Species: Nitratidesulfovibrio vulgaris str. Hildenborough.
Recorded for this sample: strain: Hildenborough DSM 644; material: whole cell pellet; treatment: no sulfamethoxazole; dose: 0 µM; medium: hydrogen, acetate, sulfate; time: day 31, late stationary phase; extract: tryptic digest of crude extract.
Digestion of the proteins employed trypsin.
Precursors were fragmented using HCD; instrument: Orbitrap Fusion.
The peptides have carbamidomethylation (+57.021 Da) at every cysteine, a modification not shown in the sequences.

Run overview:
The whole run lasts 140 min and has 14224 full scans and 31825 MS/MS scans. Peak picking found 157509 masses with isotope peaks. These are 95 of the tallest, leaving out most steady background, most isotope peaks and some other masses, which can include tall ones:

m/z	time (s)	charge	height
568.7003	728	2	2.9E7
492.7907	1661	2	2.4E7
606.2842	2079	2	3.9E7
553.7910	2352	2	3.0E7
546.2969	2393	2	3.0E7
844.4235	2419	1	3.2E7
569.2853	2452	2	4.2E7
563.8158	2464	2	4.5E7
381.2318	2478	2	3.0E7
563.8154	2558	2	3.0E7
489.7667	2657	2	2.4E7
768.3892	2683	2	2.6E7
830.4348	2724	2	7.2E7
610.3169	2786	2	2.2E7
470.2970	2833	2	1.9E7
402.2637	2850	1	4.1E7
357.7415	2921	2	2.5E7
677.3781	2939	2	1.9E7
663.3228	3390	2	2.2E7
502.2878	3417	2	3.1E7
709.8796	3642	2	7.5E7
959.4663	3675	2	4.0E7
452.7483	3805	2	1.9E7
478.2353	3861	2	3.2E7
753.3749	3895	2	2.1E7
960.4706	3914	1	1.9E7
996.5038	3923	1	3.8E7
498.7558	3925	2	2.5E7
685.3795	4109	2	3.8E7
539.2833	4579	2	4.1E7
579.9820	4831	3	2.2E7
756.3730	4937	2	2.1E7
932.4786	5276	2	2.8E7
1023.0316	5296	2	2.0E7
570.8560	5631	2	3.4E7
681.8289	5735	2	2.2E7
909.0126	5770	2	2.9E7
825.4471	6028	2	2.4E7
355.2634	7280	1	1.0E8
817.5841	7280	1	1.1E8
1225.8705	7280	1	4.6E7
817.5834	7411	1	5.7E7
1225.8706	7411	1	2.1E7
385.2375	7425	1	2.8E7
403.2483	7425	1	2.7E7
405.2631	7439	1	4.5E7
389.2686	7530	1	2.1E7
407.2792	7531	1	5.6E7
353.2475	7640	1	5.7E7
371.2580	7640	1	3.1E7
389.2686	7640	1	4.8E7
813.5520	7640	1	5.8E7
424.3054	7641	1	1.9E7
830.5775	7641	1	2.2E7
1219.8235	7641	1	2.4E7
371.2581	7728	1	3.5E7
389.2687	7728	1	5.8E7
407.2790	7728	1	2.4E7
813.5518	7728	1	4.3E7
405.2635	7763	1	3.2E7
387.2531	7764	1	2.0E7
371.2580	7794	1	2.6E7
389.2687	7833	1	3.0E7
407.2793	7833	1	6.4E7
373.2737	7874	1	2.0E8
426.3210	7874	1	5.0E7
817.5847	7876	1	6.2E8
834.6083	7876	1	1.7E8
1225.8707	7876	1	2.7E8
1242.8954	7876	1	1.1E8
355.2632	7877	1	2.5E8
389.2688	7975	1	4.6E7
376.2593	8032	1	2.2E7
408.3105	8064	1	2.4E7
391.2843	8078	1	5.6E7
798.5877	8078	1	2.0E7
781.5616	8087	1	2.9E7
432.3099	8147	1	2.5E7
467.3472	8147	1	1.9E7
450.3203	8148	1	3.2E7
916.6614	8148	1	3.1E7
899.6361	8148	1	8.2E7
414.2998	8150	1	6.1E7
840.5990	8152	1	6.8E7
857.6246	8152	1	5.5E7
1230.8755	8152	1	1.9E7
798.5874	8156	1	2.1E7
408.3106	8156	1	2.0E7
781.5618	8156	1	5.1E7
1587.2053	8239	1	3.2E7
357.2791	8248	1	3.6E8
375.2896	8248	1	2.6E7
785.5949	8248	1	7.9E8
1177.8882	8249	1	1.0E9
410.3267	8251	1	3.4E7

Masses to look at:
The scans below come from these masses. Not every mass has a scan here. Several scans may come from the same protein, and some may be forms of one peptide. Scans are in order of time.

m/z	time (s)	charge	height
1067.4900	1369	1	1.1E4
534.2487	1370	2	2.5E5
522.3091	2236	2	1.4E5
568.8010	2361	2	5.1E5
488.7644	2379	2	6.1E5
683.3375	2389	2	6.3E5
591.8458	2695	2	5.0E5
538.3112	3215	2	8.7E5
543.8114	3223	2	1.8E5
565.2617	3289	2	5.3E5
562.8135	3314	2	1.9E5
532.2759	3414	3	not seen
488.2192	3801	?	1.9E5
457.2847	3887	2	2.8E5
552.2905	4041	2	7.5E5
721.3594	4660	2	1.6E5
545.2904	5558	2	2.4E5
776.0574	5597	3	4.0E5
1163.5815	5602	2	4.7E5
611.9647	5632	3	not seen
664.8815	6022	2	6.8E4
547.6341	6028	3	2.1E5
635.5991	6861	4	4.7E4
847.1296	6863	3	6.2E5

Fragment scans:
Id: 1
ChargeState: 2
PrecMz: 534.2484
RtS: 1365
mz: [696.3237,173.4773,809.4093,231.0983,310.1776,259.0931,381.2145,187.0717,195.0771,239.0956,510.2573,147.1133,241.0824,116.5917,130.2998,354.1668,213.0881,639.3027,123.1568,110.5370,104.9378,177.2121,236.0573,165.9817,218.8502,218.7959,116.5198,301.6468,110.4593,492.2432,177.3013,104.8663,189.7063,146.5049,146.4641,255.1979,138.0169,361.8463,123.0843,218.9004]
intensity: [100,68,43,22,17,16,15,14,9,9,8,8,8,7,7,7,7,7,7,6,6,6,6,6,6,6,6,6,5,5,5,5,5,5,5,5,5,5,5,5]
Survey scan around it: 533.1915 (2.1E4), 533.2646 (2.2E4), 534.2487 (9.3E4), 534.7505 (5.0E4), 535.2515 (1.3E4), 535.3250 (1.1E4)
Interpretation: EELGEEAYK
Match confidence: 99%
Source protein: Lysine--tRNA ligase (lysS, Q729H5)
Assignments: 147.1133: y1 | 187.0717: int. GE | 231.0983: a2 | 241.0824: b2-H2O | 259.0931: b2 | 310.1776: y2 | 354.1668: b3-H2O | 381.2145: y3 | 492.2432: y4-H2O | 510.2573: y4 | 639.3027: y5 | 696.3237: y6 | 809.4093: y7

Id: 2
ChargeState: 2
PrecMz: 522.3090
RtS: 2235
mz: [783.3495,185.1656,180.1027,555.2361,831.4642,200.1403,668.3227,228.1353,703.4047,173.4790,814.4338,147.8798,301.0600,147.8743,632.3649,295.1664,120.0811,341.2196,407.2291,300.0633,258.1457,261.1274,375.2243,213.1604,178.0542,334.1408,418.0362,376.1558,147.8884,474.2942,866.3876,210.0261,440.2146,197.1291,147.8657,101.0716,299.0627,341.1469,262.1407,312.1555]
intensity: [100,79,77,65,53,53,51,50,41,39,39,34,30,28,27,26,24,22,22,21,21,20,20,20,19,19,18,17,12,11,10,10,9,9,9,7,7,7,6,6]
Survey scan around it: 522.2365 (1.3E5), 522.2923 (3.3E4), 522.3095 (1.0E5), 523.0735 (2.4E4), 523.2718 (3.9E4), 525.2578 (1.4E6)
Interpretation: LVQASAVLDK
Match confidence: 99%
Source protein: Small ribosomal subunit protein bS20 (rpsT, Q72AU4)
Assignments: 101.0716: imm. Q | 185.1656: a2 | 213.1604: b2 | 258.1457: int. SAV | 262.1407: y2 | 341.2196: b3 | 375.2243: y3 | 407.2291: y8-H2O^2 | 474.2942: y4 | 632.3649: y6 | 703.4047: y7 | 814.4338: y8-NH3 | 831.4642: y8

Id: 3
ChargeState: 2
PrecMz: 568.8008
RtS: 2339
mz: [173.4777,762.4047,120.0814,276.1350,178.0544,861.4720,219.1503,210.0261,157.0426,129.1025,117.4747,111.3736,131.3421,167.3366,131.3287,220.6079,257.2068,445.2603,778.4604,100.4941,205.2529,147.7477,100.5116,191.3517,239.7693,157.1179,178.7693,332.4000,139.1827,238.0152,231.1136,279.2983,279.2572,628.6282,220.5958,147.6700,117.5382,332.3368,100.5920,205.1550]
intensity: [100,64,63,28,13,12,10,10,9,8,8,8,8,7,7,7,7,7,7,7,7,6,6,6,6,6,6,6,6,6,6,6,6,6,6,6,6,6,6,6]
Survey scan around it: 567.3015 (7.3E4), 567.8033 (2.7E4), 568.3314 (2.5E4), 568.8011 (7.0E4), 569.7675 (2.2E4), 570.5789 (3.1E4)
Interpretation: GAFVGIDTTQK
Match confidence: 60%
Source protein: DNA-binding protein, putative (DVU_0682, Q72E96), if the peptide is right
Assignments: 120.0814: imm. F | 129.1025: y1-H2O | 276.1350: b3 | 762.4047: y7 | 861.4720: y8

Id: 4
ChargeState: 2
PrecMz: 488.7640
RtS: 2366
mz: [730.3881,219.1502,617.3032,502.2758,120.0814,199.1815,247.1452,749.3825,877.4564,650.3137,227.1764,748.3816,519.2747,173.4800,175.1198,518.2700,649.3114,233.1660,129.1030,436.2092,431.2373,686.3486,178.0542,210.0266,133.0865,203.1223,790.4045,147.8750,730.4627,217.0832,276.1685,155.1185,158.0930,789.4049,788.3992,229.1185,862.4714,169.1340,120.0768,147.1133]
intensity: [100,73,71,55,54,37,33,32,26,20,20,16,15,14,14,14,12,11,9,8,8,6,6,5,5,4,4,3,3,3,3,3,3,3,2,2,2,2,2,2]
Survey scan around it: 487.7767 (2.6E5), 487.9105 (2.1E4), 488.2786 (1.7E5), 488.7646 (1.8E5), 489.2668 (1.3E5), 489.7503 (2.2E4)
Interpretation: VFLDAANAR
Match confidence: 99%
Source protein: DNA-binding protein, putative (DVU_0682, Q72E96)
Assignments: 120.0814: imm. F | 158.0930: y1-NH3 | 175.1198: y1 | 219.1502: a2 | 229.1185: int. LD | 247.1452: b2 | 431.2373: y4 | 502.2758: y5 | 617.3032: y6 | 730.3881: y7 | 877.4564: y8

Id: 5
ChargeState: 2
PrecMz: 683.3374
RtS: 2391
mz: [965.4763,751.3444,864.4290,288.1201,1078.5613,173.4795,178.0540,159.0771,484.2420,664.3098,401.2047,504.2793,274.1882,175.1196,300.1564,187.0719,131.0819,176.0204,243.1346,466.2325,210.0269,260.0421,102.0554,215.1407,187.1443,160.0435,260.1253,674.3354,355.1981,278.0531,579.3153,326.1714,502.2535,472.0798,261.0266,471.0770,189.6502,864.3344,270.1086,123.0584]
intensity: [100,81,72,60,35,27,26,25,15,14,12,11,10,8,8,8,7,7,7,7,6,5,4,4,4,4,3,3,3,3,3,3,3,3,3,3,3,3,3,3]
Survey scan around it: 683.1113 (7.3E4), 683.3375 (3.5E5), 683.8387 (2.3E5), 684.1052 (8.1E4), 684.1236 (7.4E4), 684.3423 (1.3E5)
Interpretation: TGELTLSCTEVR
Match confidence: 99%
Source protein: Lysine--tRNA ligase (lysS, Q729H5)
Assignments: 102.0554: imm. E | 131.0819: a2 | 159.0771: b2 | 175.1196: y1 | 187.0719: int. GE | 187.1443: int. LT-CO | 215.1407: int. LT | 243.1346: int. EL | 260.1253: a3 | 270.1086: b3-H2O | 274.1882: y2 | 288.1201: b3 | 300.1564: int. GEL | 401.2047: b4 | 484.2420: b5-H2O | 502.2535: b5 | 504.2793: y4 | 664.3098: y5 | 674.3354: p-H2O^2 | 751.3444: y6 | 864.4290: y7 | 965.4763: y8 | 1078.5613: y9

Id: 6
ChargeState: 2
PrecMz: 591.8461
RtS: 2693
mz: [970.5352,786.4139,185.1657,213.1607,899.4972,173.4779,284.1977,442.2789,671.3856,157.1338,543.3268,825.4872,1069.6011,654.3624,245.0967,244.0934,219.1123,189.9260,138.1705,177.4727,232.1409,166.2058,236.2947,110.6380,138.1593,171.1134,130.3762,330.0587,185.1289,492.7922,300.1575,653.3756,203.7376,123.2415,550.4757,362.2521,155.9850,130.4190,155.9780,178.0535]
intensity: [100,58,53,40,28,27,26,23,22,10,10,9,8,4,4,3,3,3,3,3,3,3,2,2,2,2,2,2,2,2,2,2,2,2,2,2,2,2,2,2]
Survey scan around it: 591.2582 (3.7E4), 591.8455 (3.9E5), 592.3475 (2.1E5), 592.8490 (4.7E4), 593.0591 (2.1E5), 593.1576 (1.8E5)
Interpretation: IVAIDQTPIGR
Match confidence: 99%
Source protein: UvrABC system protein A (uvrA, Q72AK5)
Assignments: 157.1338: int. AI-CO | 171.1134: int. VA | 185.1289: int. AI | 185.1657: a2 | 213.1607: b2 | 232.1409: y2 | 244.0934: int. DQ | 284.1977: b3 | 300.1575: int. AID | 442.2789: y4 | 543.3268: y5 | 653.3756: y6-H2O | 654.3624: y6-NH3 | 671.3856: y6 | 786.4139: y7 | 899.4972: y8 | 970.5352: y9 | 1069.6011: y10

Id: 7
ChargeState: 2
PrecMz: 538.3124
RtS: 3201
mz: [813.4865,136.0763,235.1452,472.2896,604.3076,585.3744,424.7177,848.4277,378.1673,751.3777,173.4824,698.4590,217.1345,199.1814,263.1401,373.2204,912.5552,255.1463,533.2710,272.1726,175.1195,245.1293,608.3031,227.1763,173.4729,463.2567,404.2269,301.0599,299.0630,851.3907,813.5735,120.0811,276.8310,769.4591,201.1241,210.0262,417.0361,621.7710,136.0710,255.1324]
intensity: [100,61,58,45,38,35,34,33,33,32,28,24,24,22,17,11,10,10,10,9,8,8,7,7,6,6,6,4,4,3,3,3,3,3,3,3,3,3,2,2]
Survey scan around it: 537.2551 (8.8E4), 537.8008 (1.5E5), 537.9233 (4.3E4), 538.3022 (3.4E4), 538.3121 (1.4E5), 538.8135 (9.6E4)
Interpretation: YVDLIVTPR
Match confidence: 99%
Source protein: Lysine--tRNA ligase (lysS, Q729H5)
Assignments: 136.0763: imm. Y | 175.1195: y1 | 201.1241: int. VT | 235.1452: a2 | 245.1293: b2-H2O | 255.1463: y2-NH3 | 263.1401: b2 | 272.1726: y2 | 373.2204: y3 | 378.1673: b3 | 472.2896: y4 | 585.3744: y5 | 698.4590: y6 | 813.4865: y7 | 912.5552: y8
Probable second peptide in the scan: LLPFAETQR, 2+, precursor 537.80. Ions: 227.1763: b2 | 404.2269: y3 | 533.2710: y4 | 604.3076: y5 | 751.3777: y6 | 848.4277: y7

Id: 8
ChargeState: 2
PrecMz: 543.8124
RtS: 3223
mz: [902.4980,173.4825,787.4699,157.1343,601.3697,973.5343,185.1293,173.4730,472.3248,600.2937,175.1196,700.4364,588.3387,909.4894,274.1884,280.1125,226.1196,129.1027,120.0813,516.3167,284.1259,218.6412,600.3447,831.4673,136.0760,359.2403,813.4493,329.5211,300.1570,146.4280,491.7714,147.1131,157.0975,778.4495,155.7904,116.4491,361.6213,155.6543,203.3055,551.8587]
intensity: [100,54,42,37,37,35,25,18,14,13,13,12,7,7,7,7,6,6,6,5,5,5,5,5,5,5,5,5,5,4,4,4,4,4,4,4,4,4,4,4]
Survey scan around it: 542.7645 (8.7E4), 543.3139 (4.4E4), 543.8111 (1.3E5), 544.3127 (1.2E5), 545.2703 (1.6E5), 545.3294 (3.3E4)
Interpretation: LADSVELALR
Match confidence: 99%
Source protein: UvrABC system protein A (uvrA, Q72AK5)
Assignments: 157.1343: a2 | 175.1196: y1 | 185.1293: b2 | 300.1570: b3 | 359.2403: y3 | 472.3248: y4 | 601.3697: y5 | 700.4364: y6 | 787.4699: y7 | 902.4980: y8 | 973.5343: y9

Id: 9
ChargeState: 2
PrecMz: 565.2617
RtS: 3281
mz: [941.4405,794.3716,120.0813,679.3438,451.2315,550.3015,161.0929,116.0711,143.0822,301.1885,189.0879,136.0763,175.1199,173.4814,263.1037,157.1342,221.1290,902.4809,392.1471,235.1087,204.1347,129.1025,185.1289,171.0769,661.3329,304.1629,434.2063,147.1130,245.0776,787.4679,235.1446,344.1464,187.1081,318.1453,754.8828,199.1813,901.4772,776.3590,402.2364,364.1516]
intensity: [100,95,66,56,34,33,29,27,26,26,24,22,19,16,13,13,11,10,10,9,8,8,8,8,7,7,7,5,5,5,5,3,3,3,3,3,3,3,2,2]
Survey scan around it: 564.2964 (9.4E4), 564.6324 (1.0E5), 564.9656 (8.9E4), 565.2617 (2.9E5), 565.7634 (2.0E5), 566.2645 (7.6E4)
Interpretation: STFDEVFER
Match confidence: 99%
Source protein: DNA-binding protein, putative (DVU_0682, Q72E96)
Assignments: 120.0813: imm. F | 161.0929: a2 | 171.0769: b2-H2O | 175.1199: y1 | 189.0879: b2 | 235.1087: int. FD-CO | 245.0776: int. DE | 263.1037: int. FD | 304.1629: y2 | 318.1453: b3-H2O | 344.1464: int. DEV | 364.1516: int. TFD | 392.1471: int. FDE | 434.2063: y3-NH3 | 451.2315: y3 | 550.3015: y4 | 661.3329: y5-H2O | 679.3438: y5 | 776.3590: y6-H2O | 794.3716: y6 | 941.4405: y7

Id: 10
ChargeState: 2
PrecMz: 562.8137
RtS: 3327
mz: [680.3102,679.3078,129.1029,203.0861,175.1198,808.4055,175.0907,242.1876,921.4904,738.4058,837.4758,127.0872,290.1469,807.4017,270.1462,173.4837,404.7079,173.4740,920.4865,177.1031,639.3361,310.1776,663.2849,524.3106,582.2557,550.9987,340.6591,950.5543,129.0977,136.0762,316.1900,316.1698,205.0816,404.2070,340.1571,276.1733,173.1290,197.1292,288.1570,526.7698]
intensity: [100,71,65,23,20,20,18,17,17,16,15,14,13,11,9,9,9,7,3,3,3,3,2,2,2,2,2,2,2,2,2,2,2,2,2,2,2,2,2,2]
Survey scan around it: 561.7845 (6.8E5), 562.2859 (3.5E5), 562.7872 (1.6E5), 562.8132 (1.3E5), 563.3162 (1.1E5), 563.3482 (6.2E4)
Interpretation: SSLVVDTLYK
Match confidence: 90%
Source protein: UvrABC system protein A (uvrA, Q72AK5)
Assignments: 129.1029: y1-H2O | 136.0762: imm. Y | 270.1462: b3-H2O | 288.1570: b3 | 310.1776: y2 | 524.3106: y4 | 639.3361: y5 | 738.4058: y6 | 837.4758: y7 | 950.5543: y8
Probable second peptide in the scan: AMLKPYEDR, 2+, precursor 561.78. Ions: 175.1198: y1 | 203.0861: b2 | 290.1469: y2 | 316.1698: b3 | 582.2557: y4 | 679.3078: y5 | 807.4017: y6 | 920.4865: y7

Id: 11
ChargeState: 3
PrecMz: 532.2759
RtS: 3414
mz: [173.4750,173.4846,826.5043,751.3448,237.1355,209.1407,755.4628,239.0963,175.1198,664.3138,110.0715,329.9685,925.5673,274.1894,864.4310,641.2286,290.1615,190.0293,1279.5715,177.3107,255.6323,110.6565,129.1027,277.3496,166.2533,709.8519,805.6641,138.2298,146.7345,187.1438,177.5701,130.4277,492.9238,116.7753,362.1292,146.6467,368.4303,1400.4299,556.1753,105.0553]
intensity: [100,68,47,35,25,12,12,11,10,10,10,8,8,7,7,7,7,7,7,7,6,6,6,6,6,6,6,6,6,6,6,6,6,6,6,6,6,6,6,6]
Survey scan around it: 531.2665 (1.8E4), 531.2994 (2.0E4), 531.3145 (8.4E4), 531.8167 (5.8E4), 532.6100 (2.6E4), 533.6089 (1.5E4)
Relative to scan 5, the neutral mass is about 229.15 Da heavier. Shared peaks include that scan's y1, y2, y5, y6 and y7.
Interpretation: TKTGELTLSCTEVR
Match confidence: 90%
Source protein: Lysine--tRNA ligase (lysS, Q729H5)
Assignments: 175.1198: y1 | 274.1894: y2 | 664.3138: y5 | 751.3448: y6 | 864.4310: y7

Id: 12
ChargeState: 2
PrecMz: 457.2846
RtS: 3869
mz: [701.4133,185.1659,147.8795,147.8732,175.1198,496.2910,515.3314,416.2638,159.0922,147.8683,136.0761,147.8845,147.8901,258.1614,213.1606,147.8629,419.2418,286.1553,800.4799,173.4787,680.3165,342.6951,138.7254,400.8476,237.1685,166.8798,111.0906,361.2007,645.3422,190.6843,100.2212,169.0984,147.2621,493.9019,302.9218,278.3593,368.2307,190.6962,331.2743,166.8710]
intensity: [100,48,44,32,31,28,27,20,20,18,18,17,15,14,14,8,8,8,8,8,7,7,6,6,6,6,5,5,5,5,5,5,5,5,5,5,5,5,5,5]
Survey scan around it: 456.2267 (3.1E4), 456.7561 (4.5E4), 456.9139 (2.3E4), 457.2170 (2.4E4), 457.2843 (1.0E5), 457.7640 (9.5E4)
Interpretation: IVWVLQR
Match confidence: 98%
Source protein: DNA-binding protein, putative (DVU_0682, Q72E96)
Assignments: 159.0922: imm. W | 175.1198: y1 | 185.1659: a2 | 213.1606: b2 | 286.1553: y2-NH3 | 342.6951: y5-NH3^2 | 416.2638: y3 | 515.3314: y4 | 701.4133: y5 | 800.4799: y6

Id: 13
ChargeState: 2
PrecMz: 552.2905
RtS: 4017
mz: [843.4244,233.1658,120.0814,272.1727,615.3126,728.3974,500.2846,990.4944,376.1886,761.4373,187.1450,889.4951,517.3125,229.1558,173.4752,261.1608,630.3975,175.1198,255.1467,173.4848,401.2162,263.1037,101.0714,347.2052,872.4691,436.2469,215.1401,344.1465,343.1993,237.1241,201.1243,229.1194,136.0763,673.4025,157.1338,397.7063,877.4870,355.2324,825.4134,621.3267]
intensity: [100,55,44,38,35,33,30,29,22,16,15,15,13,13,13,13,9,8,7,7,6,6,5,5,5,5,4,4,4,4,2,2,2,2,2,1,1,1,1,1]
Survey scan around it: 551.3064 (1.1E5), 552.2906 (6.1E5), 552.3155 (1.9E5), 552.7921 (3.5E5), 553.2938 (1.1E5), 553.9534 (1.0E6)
Interpretation: LFDLDVEPR
Match confidence: 99%
Source protein: Lysine--tRNA ligase (lysS, Q729H5)
Assignments: 120.0814: imm. F | 175.1198: y1 | 201.1243: int. DL-CO | 229.1194: int. DL | 233.1658: a2 | 255.1467: y2-NH3 | 261.1608: b2 | 263.1037: int. FD | 272.1727: y2 | 344.1465: int. DLD | 376.1886: b3 | 401.2162: y3 | 500.2846: y4 | 615.3126: y5 | 728.3974: y6 | 825.4134: y7-H2O | 843.4244: y7 | 990.4944: y8

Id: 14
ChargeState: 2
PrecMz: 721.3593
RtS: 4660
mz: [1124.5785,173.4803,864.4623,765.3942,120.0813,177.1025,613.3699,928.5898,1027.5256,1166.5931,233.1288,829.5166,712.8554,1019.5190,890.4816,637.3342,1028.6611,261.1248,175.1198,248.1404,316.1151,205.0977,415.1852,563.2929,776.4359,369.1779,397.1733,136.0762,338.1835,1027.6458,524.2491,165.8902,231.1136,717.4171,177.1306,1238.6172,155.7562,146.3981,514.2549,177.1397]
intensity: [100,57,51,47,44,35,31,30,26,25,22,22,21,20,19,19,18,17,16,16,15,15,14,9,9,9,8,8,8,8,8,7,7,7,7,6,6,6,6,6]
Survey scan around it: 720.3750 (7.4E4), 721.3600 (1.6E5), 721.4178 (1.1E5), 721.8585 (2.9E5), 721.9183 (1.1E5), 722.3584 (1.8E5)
Interpretation: QFFENYPVLER
Match confidence: 99%
Source protein: UvrABC system protein A (uvrA, Q72AK5)
Assignments: 120.0813: imm. F | 136.0762: imm. Y | 175.1198: y1 | 248.1404: a2 | 613.3699: y5 | 712.8554: p-NH3^2 | 776.4359: y6 | 890.4816: y7 | 1019.5190: y8 | 1166.5931: y9
Probable second peptide in the scan: GFNPYVQLGEYR, 2+, precursor 721.86. Ions: 205.0977: b2 | 338.1835: y2 | 524.2491: y4 | 637.3342: y5 | 765.3942: y6 | 864.4623: y7 | 1027.5256: y8 | 1124.5785: y9 | 1238.6172: y10

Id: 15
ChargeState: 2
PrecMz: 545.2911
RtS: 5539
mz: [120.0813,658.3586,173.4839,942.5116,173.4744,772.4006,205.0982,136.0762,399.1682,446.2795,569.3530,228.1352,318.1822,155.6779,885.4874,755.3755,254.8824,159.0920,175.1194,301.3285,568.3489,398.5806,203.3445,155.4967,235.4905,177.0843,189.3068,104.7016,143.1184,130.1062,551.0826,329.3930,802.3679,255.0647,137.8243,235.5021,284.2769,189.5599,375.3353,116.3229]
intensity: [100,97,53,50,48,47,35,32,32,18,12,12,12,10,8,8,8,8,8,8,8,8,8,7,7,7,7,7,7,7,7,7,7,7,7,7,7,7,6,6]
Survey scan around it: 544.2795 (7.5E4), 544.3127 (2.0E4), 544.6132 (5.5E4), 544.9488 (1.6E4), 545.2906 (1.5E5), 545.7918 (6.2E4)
Interpretation: FGLNPDWLK
Match confidence: 99%
Source protein: DNA-binding protein, putative (DVU_0682, Q72E96)
Assignments: 120.0813: imm. F | 159.0920: imm. W | 205.0982: b2 | 228.1352: int. LN | 318.1822: b3 | 399.1682: int. PDW | 446.2795: y3 | 658.3586: y5 | 755.3755: y6-NH3 | 772.4006: y6 | 885.4874: y7 | 942.5116: y8

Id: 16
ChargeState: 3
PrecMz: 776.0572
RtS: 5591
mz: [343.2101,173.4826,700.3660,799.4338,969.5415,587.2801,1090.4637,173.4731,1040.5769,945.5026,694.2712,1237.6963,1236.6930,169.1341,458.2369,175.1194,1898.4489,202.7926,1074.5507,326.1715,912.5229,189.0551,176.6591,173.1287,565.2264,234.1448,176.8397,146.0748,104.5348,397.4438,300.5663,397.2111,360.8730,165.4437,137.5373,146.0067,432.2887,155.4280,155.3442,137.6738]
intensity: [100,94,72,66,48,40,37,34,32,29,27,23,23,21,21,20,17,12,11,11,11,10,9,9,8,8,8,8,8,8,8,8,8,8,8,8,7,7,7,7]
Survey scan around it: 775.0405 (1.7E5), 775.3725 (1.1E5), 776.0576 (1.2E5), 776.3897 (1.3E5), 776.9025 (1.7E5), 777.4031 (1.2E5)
Interpretation: TDQGYEPLDAPVAGLVLEDPAR
Match confidence: 99%
Source protein: DNA-binding protein, putative (DVU_0682, Q72E96)
Assignments: 175.1194: y1 | 326.1715: int. PLD | 343.2101: y3 | 397.2111: int. PLDA | 458.2369: y4 | 565.2264: b5 | 587.2801: y5 | 694.2712: b6 | 700.3660: y6 | 799.4338: y7 | 912.5229: y8 | 969.5415: y9 | 1040.5769: y10 | 1090.4637: b10 | 1236.6930: y12 | 1237.6963: y12 isotope

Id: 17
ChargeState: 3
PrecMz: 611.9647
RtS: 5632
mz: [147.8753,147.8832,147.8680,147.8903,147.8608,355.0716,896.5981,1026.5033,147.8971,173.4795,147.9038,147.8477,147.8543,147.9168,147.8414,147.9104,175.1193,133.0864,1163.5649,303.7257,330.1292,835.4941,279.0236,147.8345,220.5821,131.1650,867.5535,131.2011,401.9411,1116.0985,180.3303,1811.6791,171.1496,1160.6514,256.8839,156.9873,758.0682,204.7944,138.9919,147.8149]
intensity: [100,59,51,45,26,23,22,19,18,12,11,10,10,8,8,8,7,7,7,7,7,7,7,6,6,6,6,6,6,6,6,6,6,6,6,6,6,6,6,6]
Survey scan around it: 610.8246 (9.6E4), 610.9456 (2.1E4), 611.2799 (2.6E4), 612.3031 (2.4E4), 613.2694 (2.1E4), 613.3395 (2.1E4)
Interpretation: VDDLDIHSFCSLSVAR
Match confidence: 80%
Source protein: UvrABC system protein A (uvrA, Q72AK5), if the peptide is right
Assignments: 175.1193: y1 | 330.1292: b3 | 1026.5033: y9 | 1163.5649: y10

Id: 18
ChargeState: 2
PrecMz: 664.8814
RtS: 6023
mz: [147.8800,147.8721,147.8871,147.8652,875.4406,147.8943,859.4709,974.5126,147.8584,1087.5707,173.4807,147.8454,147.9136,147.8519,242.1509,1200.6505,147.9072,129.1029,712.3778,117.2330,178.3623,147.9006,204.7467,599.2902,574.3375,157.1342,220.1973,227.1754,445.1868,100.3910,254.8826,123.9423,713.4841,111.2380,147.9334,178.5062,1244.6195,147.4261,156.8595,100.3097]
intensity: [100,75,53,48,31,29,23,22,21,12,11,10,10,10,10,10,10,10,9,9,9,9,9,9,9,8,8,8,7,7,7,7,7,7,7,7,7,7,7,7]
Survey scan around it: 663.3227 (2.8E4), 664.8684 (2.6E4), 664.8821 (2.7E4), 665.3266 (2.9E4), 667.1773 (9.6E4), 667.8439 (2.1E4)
Interpretation: KLDIGDIVGVSGR
Match confidence: 90%
Source protein: Lysine--tRNA ligase (lysS, Q729H5)
Assignments: 574.3375: y6 | 859.4709: y9 | 1087.5707: y11 | 1200.6505: y12

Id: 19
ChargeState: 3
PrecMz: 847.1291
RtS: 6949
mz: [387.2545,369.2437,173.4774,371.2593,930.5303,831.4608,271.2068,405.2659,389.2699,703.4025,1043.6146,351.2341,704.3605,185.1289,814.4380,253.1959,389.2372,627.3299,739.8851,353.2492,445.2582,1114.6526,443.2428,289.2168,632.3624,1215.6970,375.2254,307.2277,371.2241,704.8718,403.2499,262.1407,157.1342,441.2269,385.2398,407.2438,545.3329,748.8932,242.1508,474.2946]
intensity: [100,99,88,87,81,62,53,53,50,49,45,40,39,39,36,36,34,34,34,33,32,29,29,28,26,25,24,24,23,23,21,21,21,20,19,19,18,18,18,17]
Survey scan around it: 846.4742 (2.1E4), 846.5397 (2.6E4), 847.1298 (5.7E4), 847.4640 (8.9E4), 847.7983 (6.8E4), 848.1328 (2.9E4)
Relative to scan 2, the neutral mass is about 1495.76 Da heavier. Shared peaks include that scan's y2, y3, y4, y6, y7 and y8.
Interpretation: IALQQQDKEQAATALVQASAVLDK
Match confidence: 99%
Source protein: Small ribosomal subunit protein bS20 (rpsT, Q72AU4)
Assignments: 157.1342: a2 | 185.1289: b2 | 262.1407: y2 | 375.2254: y3 | 474.2946: y4 | 545.3329: y5 | 627.3299: b11^2 | 632.3624: y6 | 703.4025: y7 | 739.8851: b14-H2O^2 | 748.8932: b14^2 | 814.4380: y8-NH3 | 831.4608: y8 | 930.5303: y9 | 1043.6146: y10 | 1114.6526: y11 | 1215.6970: y12

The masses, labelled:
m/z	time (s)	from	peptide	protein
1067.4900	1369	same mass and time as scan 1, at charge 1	EELGEEAYK	lysS
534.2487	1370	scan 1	EELGEEAYK	lysS
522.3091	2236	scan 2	LVQASAVLDK	rpsT
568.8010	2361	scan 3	GAFVGIDTTQK (uncertain)	DNA-binding protein, putative (Q72E96), if the peptide is right
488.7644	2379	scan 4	VFLDAANAR	DNA-binding protein, putative (Q72E96)
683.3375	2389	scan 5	TGELTLSCTEVR	lysS
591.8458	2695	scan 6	IVAIDQTPIGR	uvrA
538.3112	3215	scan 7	YVDLIVTPR	lysS
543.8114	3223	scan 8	LADSVELALR	uvrA
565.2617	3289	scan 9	STFDEVFER	DNA-binding protein, putative (Q72E96)
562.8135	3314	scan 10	SSLVVDTLYK	uvrA
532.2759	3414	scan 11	TKTGELTLSCTEVR	lysS
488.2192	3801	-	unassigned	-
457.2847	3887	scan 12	IVWVLQR	DNA-binding protein, putative (Q72E96)
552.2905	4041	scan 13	LFDLDVEPR	lysS
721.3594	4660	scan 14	QFFENYPVLER	uvrA
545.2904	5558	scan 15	FGLNPDWLK	DNA-binding protein, putative (Q72E96)
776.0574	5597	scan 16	TDQGYEPLDAPVAGLVLEDPAR	DNA-binding protein, putative (Q72E96)
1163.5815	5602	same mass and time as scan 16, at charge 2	TDQGYEPLDAPVAGLVLEDPAR	DNA-binding protein, putative (Q72E96)
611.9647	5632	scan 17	VDDLDIHSFCSLSVAR (uncertain)	uvrA, if the peptide is right
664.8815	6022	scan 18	KLDIGDIVGVSGR	lysS
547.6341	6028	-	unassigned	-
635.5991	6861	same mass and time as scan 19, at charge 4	IALQQQDKEQAATALVQASAVLDK	rpsT
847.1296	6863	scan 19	IALQQQDKEQAATALVQASAVLDK	rpsT

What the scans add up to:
- Scans 1, 5, 7, 11, 13 and 18: 6 peptides of Lysine--tRNA ligase (lysS, Q729H5). These scans cover residues 99-107, 111-123, 127-140, 167-175 and 371-379 of its 501 residues.
- Scans 2 and 19: 2 peptides of Small ribosomal subunit protein bS20 (rpsT, Q72AU4). These scans cover residues 37-60 of its 87 residues.
- Scans 4, 9, 12, 15 and 16: 5 peptides of DNA-binding protein, putative (DVU_0682, Q72E96). These scans cover residues 32-40, 85-93, 103-124, 219-227 and 255-261 of its 262 residues. Scan 3 may belong here too.
- Scans 6, 8, 10 and 14: 4 peptides of UvrABC system protein A (uvrA, Q72AK5). These scans cover residues 219-228, 658-667, 695-705 and 808-818 of its 956 residues. Scan 17 may belong here too.